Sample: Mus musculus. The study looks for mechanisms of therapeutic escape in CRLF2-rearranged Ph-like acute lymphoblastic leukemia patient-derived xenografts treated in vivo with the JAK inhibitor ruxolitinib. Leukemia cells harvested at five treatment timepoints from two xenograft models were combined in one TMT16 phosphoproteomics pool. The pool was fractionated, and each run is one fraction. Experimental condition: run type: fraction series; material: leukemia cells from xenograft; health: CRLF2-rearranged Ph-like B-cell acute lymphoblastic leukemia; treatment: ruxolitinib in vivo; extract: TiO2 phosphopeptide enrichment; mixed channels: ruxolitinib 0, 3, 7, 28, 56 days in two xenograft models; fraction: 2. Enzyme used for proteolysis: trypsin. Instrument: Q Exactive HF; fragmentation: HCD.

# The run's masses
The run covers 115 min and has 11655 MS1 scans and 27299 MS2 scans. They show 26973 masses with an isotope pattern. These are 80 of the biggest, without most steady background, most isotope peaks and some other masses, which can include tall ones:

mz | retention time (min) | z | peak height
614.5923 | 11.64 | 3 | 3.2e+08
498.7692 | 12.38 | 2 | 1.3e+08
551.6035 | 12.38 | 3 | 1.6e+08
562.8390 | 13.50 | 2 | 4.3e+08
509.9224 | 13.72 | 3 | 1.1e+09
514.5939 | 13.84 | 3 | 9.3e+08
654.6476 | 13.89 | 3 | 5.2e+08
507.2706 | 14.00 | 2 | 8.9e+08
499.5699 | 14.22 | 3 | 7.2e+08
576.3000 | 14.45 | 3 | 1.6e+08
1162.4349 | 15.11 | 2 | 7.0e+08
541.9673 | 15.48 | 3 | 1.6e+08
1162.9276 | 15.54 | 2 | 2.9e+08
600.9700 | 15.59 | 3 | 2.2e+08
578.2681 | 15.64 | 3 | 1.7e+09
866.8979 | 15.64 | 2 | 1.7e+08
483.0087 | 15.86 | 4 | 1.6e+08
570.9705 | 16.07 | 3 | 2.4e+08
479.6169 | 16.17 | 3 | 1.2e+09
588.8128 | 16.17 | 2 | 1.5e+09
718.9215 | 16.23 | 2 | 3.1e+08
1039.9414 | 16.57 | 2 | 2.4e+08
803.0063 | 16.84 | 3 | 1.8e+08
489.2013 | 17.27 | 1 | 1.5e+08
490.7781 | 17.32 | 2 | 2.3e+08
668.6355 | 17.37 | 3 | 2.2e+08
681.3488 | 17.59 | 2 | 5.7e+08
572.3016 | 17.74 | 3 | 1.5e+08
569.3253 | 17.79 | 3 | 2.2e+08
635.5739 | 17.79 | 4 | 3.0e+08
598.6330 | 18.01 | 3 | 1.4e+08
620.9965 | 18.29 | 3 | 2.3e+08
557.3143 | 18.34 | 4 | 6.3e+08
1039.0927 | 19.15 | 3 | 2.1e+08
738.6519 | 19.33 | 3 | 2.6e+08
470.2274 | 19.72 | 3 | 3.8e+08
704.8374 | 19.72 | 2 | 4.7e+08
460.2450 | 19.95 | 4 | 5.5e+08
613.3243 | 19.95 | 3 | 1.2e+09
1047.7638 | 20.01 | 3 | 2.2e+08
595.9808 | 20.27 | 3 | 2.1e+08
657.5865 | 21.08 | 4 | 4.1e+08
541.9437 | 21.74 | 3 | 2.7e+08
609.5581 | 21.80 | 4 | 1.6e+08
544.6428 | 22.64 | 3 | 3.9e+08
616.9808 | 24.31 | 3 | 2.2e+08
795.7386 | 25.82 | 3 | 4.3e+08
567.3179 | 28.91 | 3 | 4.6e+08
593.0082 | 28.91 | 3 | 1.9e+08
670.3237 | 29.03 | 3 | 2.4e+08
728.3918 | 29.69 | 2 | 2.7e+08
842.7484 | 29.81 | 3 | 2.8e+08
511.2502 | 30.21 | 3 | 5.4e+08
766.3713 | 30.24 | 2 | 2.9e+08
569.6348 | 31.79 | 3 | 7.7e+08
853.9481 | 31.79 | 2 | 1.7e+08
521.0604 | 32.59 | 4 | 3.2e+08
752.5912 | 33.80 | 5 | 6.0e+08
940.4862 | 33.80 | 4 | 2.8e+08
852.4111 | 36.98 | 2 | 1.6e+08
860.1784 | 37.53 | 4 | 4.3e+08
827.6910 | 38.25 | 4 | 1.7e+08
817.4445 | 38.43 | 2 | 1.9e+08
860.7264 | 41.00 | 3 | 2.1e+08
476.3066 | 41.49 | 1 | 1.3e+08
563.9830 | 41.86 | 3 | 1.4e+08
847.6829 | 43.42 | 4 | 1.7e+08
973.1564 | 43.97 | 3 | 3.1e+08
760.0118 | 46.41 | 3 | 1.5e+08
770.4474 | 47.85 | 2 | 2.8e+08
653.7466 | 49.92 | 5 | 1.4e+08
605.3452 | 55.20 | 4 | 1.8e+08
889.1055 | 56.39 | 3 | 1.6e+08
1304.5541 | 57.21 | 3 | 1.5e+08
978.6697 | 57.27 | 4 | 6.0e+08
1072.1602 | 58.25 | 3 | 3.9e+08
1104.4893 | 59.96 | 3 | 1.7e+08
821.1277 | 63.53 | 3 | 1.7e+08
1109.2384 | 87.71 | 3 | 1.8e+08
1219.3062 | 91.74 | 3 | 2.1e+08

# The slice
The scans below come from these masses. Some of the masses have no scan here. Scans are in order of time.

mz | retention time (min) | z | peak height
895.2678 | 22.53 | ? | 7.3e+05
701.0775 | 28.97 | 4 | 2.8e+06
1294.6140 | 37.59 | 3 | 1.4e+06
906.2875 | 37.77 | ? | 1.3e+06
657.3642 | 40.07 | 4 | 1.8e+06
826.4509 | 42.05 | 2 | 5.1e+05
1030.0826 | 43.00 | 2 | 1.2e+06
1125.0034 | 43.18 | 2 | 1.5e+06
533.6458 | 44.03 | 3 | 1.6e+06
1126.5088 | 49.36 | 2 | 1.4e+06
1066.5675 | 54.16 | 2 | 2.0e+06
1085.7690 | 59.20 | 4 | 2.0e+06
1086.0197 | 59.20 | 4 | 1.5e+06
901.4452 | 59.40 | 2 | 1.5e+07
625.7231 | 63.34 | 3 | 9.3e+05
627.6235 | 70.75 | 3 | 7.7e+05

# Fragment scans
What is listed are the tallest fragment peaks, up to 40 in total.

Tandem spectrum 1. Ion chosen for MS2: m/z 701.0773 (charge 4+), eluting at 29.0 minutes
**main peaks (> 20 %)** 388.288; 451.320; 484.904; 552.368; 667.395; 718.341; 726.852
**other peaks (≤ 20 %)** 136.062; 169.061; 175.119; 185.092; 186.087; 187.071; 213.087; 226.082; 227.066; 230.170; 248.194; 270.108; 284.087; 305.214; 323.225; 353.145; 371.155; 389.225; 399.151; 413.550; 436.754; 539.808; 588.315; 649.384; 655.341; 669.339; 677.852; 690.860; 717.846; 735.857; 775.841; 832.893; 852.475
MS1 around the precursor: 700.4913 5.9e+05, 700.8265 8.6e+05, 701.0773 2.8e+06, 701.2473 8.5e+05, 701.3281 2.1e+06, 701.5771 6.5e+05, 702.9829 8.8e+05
Ion assignments:
ion	m/z
y1 +K(+304.21)	451.32
y2 +T	552.37
y3 +D	667.40
y5 +GQ	852.48
b10²⁺	775.84
y3-H2O	649.38
y4-H2O²⁺	389.23
b5-H3PO4²⁺	436.75
b9-H3PO4²⁺	669.34
b10-H3PO4²⁺	726.85
b12-H3PO4²⁺	832.89
internal DP-CO	185.09
internal GQ	186.09
internal AD	187.07
internal DP	213.09
internal PDG	270.11
internal ADPD	399.15
cleaved tag	305.21
Ranked matches:
#1 (+304.21)-RAS(+79.97)RDSFC(+57.02)ADPDGEGQDTK(+304.21) with an M+1 precursor, likely
#2 (+304.21)-RASRDS(+79.97)FC(+57.02)ADPDGEGQDTK(+304.21) with an M+1 precursor, unlikely

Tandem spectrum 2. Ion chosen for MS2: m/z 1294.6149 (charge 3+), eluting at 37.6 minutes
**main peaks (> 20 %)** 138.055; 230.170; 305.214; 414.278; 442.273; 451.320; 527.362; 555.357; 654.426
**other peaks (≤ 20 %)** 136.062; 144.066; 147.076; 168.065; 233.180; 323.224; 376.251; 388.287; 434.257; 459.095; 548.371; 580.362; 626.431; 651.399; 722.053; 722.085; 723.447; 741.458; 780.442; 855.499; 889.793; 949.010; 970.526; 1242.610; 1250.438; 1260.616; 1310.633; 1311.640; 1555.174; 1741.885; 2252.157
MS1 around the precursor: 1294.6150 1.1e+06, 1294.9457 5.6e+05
Ion assignments:
ion	m/z
y1 +K(+304.21)	451.32
y2 +E	580.36
y3 +A	651.40
y4 +E	780.44
y9	1310.63
y12²⁺ +GPK(+304.21)	949.01
b1 +(+304.21)-H	442.27
b2 +I	555.36
b3 +V	654.43
b4 +S	741.46
b5 +N	855.50
b6 +D	970.53
b4-H2O	723.45
a1	414.28
a2	527.36
a3	626.43
cleaved tag	305.21
y9 isotope	1311.64
Ranked matches:
#1 (+304.21)-HIVSNDS(+79.97)SDSDDEAQGPK(+304.21)GTENEEAEK(+304.21) with an M+1 precursor, unlikely
#2 (+304.21)-HIVSNDSS(+79.97)DSDDEAQGPK(+304.21)GTENEEAEK(+304.21) with an M+1 precursor, unlikely
#3 (+304.21)-HIVSNDSSDS(+79.97)DDEAQGPK(+304.21)GTENEEAEK(+304.21) with an M+1 precursor, unlikely

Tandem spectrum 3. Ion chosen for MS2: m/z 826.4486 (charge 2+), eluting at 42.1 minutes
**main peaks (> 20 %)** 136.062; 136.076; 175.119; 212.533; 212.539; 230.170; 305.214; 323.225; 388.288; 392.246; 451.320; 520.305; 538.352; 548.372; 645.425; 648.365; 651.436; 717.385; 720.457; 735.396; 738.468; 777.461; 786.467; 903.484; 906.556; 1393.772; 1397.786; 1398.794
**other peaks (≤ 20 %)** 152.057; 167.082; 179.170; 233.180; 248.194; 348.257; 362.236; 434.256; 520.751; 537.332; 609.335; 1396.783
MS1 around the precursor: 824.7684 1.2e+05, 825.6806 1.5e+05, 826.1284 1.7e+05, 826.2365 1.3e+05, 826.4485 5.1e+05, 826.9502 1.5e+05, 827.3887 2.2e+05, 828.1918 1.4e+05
Ion assignments:
ion	m/z
y1 +K(+304.21)	451.32
y2 +S	538.35
y3 +L	651.44
b1 +(+304.21)-S	392.25
b2 +Q	520.31
b3 +Q	648.37
b4 +S	735.40
y4-H3PO4	720.46
y6-H3PO4	906.56
b4-H2O	717.39
b6-H3PO4	903.48
precursor-H3PO4²⁺	777.46
cleaved tag	305.21
Ranked matches:
#1 (+304.21)-SQQSVS(+79.97)LSK(+304.21), probable
#2 (+304.21)-SQQS(+79.97)VSLSK(+304.21), unlikely

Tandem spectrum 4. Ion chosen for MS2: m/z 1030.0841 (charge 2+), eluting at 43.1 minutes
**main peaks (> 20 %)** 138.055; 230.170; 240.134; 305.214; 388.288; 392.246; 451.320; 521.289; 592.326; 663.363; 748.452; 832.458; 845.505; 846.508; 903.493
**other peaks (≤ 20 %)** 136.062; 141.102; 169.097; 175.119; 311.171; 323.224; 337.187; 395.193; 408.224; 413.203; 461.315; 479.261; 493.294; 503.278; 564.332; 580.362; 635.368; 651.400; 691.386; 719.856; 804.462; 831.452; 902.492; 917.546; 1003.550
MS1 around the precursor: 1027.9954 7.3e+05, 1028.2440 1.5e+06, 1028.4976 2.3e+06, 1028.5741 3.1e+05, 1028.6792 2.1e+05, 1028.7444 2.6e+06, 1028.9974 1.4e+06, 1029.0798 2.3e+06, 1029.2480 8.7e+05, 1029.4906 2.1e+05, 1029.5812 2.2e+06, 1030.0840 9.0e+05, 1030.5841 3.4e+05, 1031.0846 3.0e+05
Ion assignments:
ion	m/z
y1 +K(+304.21)	451.32
y2 +E	580.36
y3 +A	651.40
y4 +P	748.45
y5 +P	845.51
b1 +(+304.21)-S	392.25
b2 +E	521.29
b3 +A	592.33
b4 +A	663.36
b6 +PA	831.45
b7 +A	902.49
b2-H2O	503.28
a2	493.29
a3	564.33
a4	635.37
internal AP-CO	141.10
internal AP	169.10
internal AAP	240.13
internal AAPA	311.17
internal PAAP	337.19
internal PPAE	395.19
internal PAAPA	408.22
internal PAAPAA	479.26
cleaved tag	305.21
b6 isotope	832.46
y5 isotope	846.51
b7 isotope	903.49
Ranked matches:
#1 (+304.21)-SEAAPAAPAAAPPAEK(+304.21) with an M+2 precursor, confident

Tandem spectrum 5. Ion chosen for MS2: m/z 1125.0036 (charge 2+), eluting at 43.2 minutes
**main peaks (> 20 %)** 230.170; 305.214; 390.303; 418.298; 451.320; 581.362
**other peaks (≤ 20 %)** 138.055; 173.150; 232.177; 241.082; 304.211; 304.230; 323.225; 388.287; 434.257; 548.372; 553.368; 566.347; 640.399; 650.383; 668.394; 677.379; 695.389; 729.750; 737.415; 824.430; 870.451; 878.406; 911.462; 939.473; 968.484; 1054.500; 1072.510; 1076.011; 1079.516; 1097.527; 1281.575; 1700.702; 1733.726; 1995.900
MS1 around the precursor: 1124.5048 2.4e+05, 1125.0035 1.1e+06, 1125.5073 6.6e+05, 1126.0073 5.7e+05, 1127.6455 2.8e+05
Ion assignments:
ion	m/z
y1 +K(+304.21)	451.32
y2 +D	566.35
y3 +E	695.39
y4 +E	824.43
y5 +S	911.46
y6 +G	968.48
y7 +E	1097.53
b1 +(+304.21)-I	418.30
b2 +Y	581.36
b3 +S	668.39
b5 +SD	870.45
y3-H2O	677.38
y7-H2O	1079.52
y9-H3PO4	1281.58
y13-H3PO4	1733.73
b3-H2O	650.38
b4-H2O	737.42
b6-H3PO4	939.47
b7-H3PO4	1054.50
b13-H3PO4	1700.70
a1	390.30
a2	553.37
a3	640.40
precursor-H3PO4²⁺	1076.01
cleaved tag	305.21
Ranked matches:
#1 (+304.21)-IYSSDS(+79.97)DEGSEEDK(+304.21), confident

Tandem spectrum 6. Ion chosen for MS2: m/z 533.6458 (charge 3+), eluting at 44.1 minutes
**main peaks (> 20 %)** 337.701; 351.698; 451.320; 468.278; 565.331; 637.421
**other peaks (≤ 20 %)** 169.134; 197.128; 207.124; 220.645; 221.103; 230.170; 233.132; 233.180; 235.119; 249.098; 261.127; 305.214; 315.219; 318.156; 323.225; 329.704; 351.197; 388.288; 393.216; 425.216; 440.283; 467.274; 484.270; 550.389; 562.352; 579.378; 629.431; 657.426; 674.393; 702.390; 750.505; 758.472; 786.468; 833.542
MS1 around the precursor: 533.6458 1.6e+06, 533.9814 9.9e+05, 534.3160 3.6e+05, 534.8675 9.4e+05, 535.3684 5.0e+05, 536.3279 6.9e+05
Ion assignments:
ion	m/z
y1 +K(+304.21)	451.32
y2 +V	550.39
y3 +S	637.42
y4 +L	750.51
b1 +(+304.21)-Y	468.28
b2 +P	565.33
b3 +H	702.39
b3²⁺	351.70
b4²⁺ +M(+15.99)	425.22
y5-CH4SO	833.54
a1	440.28
a3	674.39
internal PH-CO	207.12
internal M(+15.99)L-CO	233.13
internal PH	235.12
internal M(+15.99)L	261.13
cleaved tag	305.21
Ranked matches:
#1 (+304.21)-YPHM(+15.99)LSVK(+304.21), confident

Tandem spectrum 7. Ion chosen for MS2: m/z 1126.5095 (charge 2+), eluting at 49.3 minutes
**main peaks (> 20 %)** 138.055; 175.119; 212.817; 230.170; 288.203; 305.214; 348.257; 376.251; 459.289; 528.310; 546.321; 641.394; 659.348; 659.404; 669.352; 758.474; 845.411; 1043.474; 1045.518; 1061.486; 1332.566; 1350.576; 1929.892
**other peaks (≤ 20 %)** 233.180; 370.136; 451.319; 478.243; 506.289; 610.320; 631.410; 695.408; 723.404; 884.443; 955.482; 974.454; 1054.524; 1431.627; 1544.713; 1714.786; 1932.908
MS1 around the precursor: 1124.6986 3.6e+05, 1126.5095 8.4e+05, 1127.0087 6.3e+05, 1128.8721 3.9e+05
Ion assignments:
ion	m/z
y1 +R	175.12
y2 +L	288.20
y5 +QNE	659.35
y7 +GE	845.41
y8 +E	974.45
y9 +S	1061.49
b1 +(+304.21)-A	376.25
b3 +M(+15.99)S	610.32
b4 +L	723.40
y9-H2O	1043.47
y12-H3PO4	1332.57
y13-H3PO4	1431.63
y14-H3PO4	1544.71
b2-CH4SO	459.29
b3-CH4SO	546.32
b4-CH4SO	659.40
b5-CH4SO	758.47
a1	348.26
a4	695.41
cleaved tag	305.21
Ranked matches:
#1 (+304.21)-AM(+15.99)SLVS(+79.97)SDSEGEQNELR, possible
#2 (+304.21)-AM(+15.99)SLVSS(+79.97)DSEGEQNELR, unlikely
#3 (+304.21)-AM(+15.99)SLVSSDS(+79.97)EGEQNELR, unlikely

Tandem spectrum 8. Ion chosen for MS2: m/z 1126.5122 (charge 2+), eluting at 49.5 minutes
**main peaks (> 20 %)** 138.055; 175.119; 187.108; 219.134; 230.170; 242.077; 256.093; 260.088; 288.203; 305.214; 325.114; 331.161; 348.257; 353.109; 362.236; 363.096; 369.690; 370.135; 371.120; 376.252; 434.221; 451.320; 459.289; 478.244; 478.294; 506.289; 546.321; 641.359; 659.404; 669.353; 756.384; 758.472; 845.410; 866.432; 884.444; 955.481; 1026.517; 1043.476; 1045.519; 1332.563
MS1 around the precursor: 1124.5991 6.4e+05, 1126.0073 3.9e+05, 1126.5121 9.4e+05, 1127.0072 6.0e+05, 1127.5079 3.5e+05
Ion assignments:
ion	m/z
y1 +R	175.12
y2 +L	288.20
y7	845.41
b1 +(+304.21)-A	376.25
y9-H3PO4	1043.48
y12-H3PO4	1332.56
b2-CH4SO	459.29
b3-CH4SO	546.32
b4-CH4SO	659.40
b5-CH4SO	758.47
a1	348.26
cleaved tag	305.21
Ranked matches:
#1 (+304.21)-AM(+15.99)SLVSSDS(+79.97)EGEQNELR, likely
#2 (+304.21)-AM(+15.99)SLVS(+79.97)SDSEGEQNELR, unlikely

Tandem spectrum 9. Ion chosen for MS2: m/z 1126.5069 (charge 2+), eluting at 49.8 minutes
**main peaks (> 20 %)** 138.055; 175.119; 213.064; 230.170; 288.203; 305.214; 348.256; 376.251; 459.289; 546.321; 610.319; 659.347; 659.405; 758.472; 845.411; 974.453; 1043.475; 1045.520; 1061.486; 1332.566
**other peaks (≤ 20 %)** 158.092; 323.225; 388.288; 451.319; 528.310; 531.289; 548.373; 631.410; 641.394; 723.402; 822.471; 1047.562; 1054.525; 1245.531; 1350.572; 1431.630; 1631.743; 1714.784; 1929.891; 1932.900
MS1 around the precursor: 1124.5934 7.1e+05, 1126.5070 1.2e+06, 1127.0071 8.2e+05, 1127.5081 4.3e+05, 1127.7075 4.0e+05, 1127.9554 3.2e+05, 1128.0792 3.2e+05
Ion assignments:
ion	m/z
y1 +R	175.12
y2 +L	288.20
y4 +NE	531.29
y5 +Q	659.35
y7 +GE	845.41
y8 +E	974.45
y9 +S	1061.49
b1 +(+304.21)-A	376.25
b3 +M(+15.99)S	610.32
b4 +L	723.40
b5 +V	822.47
y1-NH3	158.09
y9-H2O	1043.48
y11-H3PO4	1245.53
y12-H3PO4	1332.57
y13-H3PO4	1431.63
y15-H3PO4	1631.74
b2-CH4SO	459.29
b3-CH4SO	546.32
b4-CH4SO	659.41
b5-CH4SO	758.47
a1	348.26
cleaved tag	305.21
Ranked matches:
#1 (+304.21)-AM(+15.99)SLVSS(+79.97)DSEGEQNELR, possible
#2 (+304.21)-AM(+15.99)SLVSSDS(+79.97)EGEQNELR, unlikely
#3 (+304.21)-AM(+15.99)SLVS(+79.97)SDSEGEQNELR, unlikely

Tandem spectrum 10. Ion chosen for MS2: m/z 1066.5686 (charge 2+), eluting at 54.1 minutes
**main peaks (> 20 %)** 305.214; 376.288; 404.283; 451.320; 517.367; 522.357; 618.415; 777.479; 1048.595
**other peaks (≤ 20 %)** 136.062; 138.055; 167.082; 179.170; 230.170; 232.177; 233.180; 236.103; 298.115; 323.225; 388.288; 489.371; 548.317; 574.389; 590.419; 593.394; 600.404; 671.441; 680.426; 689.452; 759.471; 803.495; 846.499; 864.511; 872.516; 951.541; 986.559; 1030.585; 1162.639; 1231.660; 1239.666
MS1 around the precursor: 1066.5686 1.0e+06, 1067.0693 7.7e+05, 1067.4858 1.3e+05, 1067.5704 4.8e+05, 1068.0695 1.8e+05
Ion assignments:
ion	m/z
y1 +K(+304.21)	451.32
y2 +A	522.36
y3 +A	593.39
y4 +S	680.43
y5 +P	777.48
y6 +S	864.51
y7 +S	951.54
y8 +P	1048.60
y9 +N	1162.64
b1 +(+304.21)-V	404.28
b2 +L	517.37
b3 +T	618.42
b4 +A	689.45
b5 +N	803.50
y5-H2O	759.47
y6-H2O	846.50
y8-H2O	1030.59
y10-H3PO4	1231.66
b3-H2O	600.40
b4-H2O	671.44
b6-H3PO4	872.52
b7-H3PO4	986.56
a1	376.29
a2	489.37
a3	590.42
cleaved tag	305.21
Ranked matches:
#1 (+304.21)-VLTANS(+79.97)NPSSPSAAK(+304.21), confident

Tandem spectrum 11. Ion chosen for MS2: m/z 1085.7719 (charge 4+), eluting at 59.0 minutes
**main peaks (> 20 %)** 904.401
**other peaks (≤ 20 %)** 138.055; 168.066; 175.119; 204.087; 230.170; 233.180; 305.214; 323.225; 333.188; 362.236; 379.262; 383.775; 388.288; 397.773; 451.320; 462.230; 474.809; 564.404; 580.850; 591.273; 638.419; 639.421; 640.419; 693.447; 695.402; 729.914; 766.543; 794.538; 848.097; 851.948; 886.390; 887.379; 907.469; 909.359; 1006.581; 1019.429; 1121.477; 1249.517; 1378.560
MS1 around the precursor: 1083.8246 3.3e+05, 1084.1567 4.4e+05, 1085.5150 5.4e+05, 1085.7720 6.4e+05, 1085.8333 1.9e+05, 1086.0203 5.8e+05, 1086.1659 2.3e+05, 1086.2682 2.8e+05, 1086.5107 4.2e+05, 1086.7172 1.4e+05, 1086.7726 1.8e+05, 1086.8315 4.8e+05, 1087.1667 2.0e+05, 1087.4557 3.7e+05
Ion assignments:
ion	m/z
y1 +R	175.12
y3 +SA	333.19
y4 +E	462.23
y5 +E	591.27
y8 +PSE	904.40
y9 +D	1019.43
y11 +ET	1249.52
y12 +E	1378.56
b1 +(+304.21)-G	362.24
b2 +K(+304.21)	794.54
b2²⁺	397.77
b4²⁺ +PG	474.81
b6²⁺ +PD	580.85
b8²⁺ +TQ	695.40
y8-H2O	886.39
y8-NH3	887.38
b9-H3PO4²⁺	729.91
b11-H3PO4²⁺	851.95
a2	766.54
cleaved tag	305.21
Ranked matches:
#1 (+304.21)-GK(+304.21)PGPDTQS(+79.97)EDIEEEEVK(+304.21)EETDPSEEESAR with an M+1 precursor, probable
#2 (+304.21)-GK(+304.21)PGPDT(+79.97)QSEDIEEEEVK(+304.21)EETDPSEEESAR with an M+1 precursor, unlikely

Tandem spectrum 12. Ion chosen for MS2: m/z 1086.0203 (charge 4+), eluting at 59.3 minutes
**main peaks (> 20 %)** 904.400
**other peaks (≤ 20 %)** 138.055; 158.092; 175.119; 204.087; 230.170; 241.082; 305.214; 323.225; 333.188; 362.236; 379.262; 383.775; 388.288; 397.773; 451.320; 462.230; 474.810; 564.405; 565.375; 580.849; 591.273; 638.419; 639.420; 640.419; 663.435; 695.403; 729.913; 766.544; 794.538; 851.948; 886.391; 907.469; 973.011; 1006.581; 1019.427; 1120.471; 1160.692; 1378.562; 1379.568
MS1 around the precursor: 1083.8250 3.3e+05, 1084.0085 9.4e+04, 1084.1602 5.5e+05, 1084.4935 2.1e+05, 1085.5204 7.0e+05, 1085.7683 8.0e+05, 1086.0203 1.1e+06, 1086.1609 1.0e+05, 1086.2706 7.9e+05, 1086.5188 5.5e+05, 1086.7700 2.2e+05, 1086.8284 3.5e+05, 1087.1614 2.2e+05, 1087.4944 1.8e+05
Ion assignments:
ion	m/z
y1 +R	175.12
y3 +SA	333.19
y4 +E	462.23
y5 +E	591.27
y8 +PSE	904.40
y9 +D	1019.43
y10 +T	1120.47
y12 +EE	1378.56
b1 +(+304.21)-G	362.24
b2 +K(+304.21)	794.54
b2²⁺	397.77
b4²⁺ +PG	474.81
b6 +PD	1160.69
b6²⁺	580.85
b8²⁺ +TQ	695.40
y1-NH3	158.09
y8-H2O	886.39
b9-H3PO4²⁺	729.91
b11-H3PO4²⁺	851.95
b13-H3PO4²⁺	973.01
a2	766.54
cleaved tag	305.21
y12 isotope	1379.57
Ranked matches:
#1 (+304.21)-GK(+304.21)PGPDTQS(+79.97)EDIEEEEVK(+304.21)EETDPSEEESAR with an M+2 precursor, probable
#2 (+304.21)-GK(+304.21)PGPDT(+79.97)QSEDIEEEEVK(+304.21)EETDPSEEESAR with an M+2 precursor, unlikely

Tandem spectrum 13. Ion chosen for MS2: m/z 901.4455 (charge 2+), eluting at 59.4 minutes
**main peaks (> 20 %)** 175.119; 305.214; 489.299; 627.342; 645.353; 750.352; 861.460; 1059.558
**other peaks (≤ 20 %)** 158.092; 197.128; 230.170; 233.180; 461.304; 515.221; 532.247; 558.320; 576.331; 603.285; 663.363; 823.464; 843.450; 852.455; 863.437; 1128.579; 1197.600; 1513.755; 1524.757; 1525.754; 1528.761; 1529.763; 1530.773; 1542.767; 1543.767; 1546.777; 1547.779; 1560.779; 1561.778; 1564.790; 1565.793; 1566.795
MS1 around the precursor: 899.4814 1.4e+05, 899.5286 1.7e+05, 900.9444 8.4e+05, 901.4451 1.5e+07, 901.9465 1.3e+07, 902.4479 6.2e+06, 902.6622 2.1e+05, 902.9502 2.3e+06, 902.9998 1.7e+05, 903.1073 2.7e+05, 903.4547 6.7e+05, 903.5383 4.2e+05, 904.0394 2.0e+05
Ion assignments:
ion	m/z
y1 +R	175.12
y5	532.25
y6 +A	603.29
y7 +F	750.35
y8 +I	863.44
y10 +PV	1059.56
b2 +(+304.21)-PS	489.30
b3 +S	576.33
y1-NH3	158.09
y5-NH3	515.22
y11-H3PO4	1128.58
b3-H2O	558.32
b4-H3PO4	645.35
a2	461.30
precursor-H3PO4²⁺	852.46
internal PV	197.13
cleaved tag	305.21
Ranked matches:
#1 (+304.21)-PSSS(+79.97)PVIFAGGQDR, confident

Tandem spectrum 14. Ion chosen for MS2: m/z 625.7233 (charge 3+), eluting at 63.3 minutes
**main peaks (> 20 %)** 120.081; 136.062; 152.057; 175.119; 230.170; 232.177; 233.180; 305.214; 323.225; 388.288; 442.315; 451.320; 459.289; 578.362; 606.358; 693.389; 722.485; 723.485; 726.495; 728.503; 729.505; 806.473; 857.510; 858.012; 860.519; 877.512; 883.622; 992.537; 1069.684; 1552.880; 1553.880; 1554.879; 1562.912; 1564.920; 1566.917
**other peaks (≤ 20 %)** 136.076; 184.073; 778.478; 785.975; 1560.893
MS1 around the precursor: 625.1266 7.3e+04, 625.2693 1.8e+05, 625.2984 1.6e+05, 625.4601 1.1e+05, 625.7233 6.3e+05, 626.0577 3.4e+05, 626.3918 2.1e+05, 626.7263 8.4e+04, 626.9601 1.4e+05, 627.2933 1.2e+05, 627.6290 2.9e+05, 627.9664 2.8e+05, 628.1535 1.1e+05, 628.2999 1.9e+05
Ion assignments:
ion	m/z
y1 +K(+304.21)	451.32
y2 +K(+304.21)	883.62
y2²⁺	442.32
y4 +AD	1069.68
b2 +(+304.21)-PG	459.29
b3 +F	606.36
b4 +S	693.39
b5 +I	806.47
b6 +A	877.51
b7 +D	992.54
a3	578.36
a5	778.48
immonium F	120.08
cleaved tag	305.21
Ranked matches:
#1 (+304.21)-PGFSIADK(+304.21)K(+304.21), confident

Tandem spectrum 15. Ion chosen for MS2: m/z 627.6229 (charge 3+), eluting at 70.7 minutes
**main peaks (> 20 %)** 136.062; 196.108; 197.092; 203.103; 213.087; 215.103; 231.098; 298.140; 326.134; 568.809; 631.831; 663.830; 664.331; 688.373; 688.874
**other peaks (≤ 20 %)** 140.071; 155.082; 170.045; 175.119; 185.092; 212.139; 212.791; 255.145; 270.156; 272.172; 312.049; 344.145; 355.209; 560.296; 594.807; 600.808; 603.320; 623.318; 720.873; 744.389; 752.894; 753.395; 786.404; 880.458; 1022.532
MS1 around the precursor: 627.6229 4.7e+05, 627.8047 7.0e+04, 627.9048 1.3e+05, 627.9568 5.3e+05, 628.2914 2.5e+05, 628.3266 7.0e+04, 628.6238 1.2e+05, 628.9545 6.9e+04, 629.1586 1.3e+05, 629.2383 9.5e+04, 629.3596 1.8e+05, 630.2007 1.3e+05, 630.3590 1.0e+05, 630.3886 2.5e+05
Ion assignments:
ion	m/z
y1 +R	175.12
y2 +P	272.17
y9²⁺	600.81
b2 +(+42.01)-AT	215.10
b3 +E	344.15
y2-NH3	255.15
y3-CH4SO	355.21
y6-CH4SO	786.40
y9-CH4SO²⁺	568.81
y11-H3PO4²⁺	663.83
b2-H2O	197.09
b3-H2O	326.13
y11-H3PO4²⁺ isotope	664.33
Ranked matches:
#1 (+42.01)-ATEIGS(+79.97)PPRFFHM(+15.99)PR, probable

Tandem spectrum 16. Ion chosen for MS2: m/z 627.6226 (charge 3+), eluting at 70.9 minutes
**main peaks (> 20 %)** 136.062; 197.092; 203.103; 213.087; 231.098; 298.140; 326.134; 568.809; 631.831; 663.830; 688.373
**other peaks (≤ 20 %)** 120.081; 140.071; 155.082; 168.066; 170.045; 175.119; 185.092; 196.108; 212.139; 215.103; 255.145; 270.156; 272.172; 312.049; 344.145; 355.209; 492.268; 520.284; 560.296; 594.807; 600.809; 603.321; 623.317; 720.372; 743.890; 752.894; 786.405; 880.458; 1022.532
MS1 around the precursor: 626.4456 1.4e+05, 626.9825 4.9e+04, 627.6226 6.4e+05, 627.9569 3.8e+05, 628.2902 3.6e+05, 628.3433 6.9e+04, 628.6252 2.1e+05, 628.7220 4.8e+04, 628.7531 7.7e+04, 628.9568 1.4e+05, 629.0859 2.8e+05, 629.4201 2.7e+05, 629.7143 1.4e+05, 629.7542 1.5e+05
Same precursor as scan 15 and at about the same time. Recurring here: that scan's b2, b3, y1, y2 and y9²⁺.
Ion assignments:
ion	m/z
y1 +R	175.12
y2 +P	272.17
y9²⁺	600.81
b2 +(+42.01)-AT	215.10
b3 +E	344.15
y2-NH3	255.15
y3-CH4SO	355.21
y4-CH4SO	492.27
y6-CH4SO	786.41
y9-CH4SO²⁺	568.81
y11-H3PO4²⁺	663.83
y12-H3PO4²⁺	720.37
b2-H2O	197.09
b3-H2O	326.13
immonium F	120.08
Ranked matches:
#1 (+42.01)-ATEIGS(+79.97)PPRFFHM(+15.99)PR, probable

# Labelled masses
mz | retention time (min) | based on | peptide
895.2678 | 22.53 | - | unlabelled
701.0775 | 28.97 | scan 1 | (+304.21)-RAS(+79.97)RDSFC(+57.02)ADPDGEGQDTK(+304.21) with an M+1 precursor (site uncertain)
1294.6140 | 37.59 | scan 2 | (+304.21)-HIVSNDS(+79.97)SDSDDEAQGPK(+304.21)GTENEEAEK(+304.21) with an M+1 precursor (site uncertain)
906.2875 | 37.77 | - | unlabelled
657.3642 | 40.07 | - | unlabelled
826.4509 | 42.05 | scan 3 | (+304.21)-SQQSVS(+79.97)LSK(+304.21) (site uncertain)
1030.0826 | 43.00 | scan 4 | (+304.21)-SEAAPAAPAAAPPAEK(+304.21) with an M+2 precursor
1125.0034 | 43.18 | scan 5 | (+304.21)-IYSSDS(+79.97)DEGSEEDK(+304.21)
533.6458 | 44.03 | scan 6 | (+304.21)-YPHM(+15.99)LSVK(+304.21)
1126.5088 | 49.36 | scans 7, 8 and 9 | (+304.21)-AM(+15.99)SLVSSDS(+79.97)EGEQNELR (uncertain)
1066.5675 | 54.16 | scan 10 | (+304.21)-VLTANS(+79.97)NPSSPSAAK(+304.21)
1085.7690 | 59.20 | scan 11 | (+304.21)-GK(+304.21)PGPDTQS(+79.97)EDIEEEEVK(+304.21)EETDPSEEESAR with an M+1 precursor (site uncertain)
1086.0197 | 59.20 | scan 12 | (+304.21)-GK(+304.21)PGPDTQS(+79.97)EDIEEEEVK(+304.21)EETDPSEEESAR with an M+2 precursor (site uncertain)
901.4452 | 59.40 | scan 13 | (+304.21)-PSSS(+79.97)PVIFAGGQDR
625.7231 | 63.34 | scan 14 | (+304.21)-PGFSIADK(+304.21)K(+304.21)
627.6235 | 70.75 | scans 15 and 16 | (+42.01)-ATEIGS(+79.97)PPRFFHM(+15.99)PR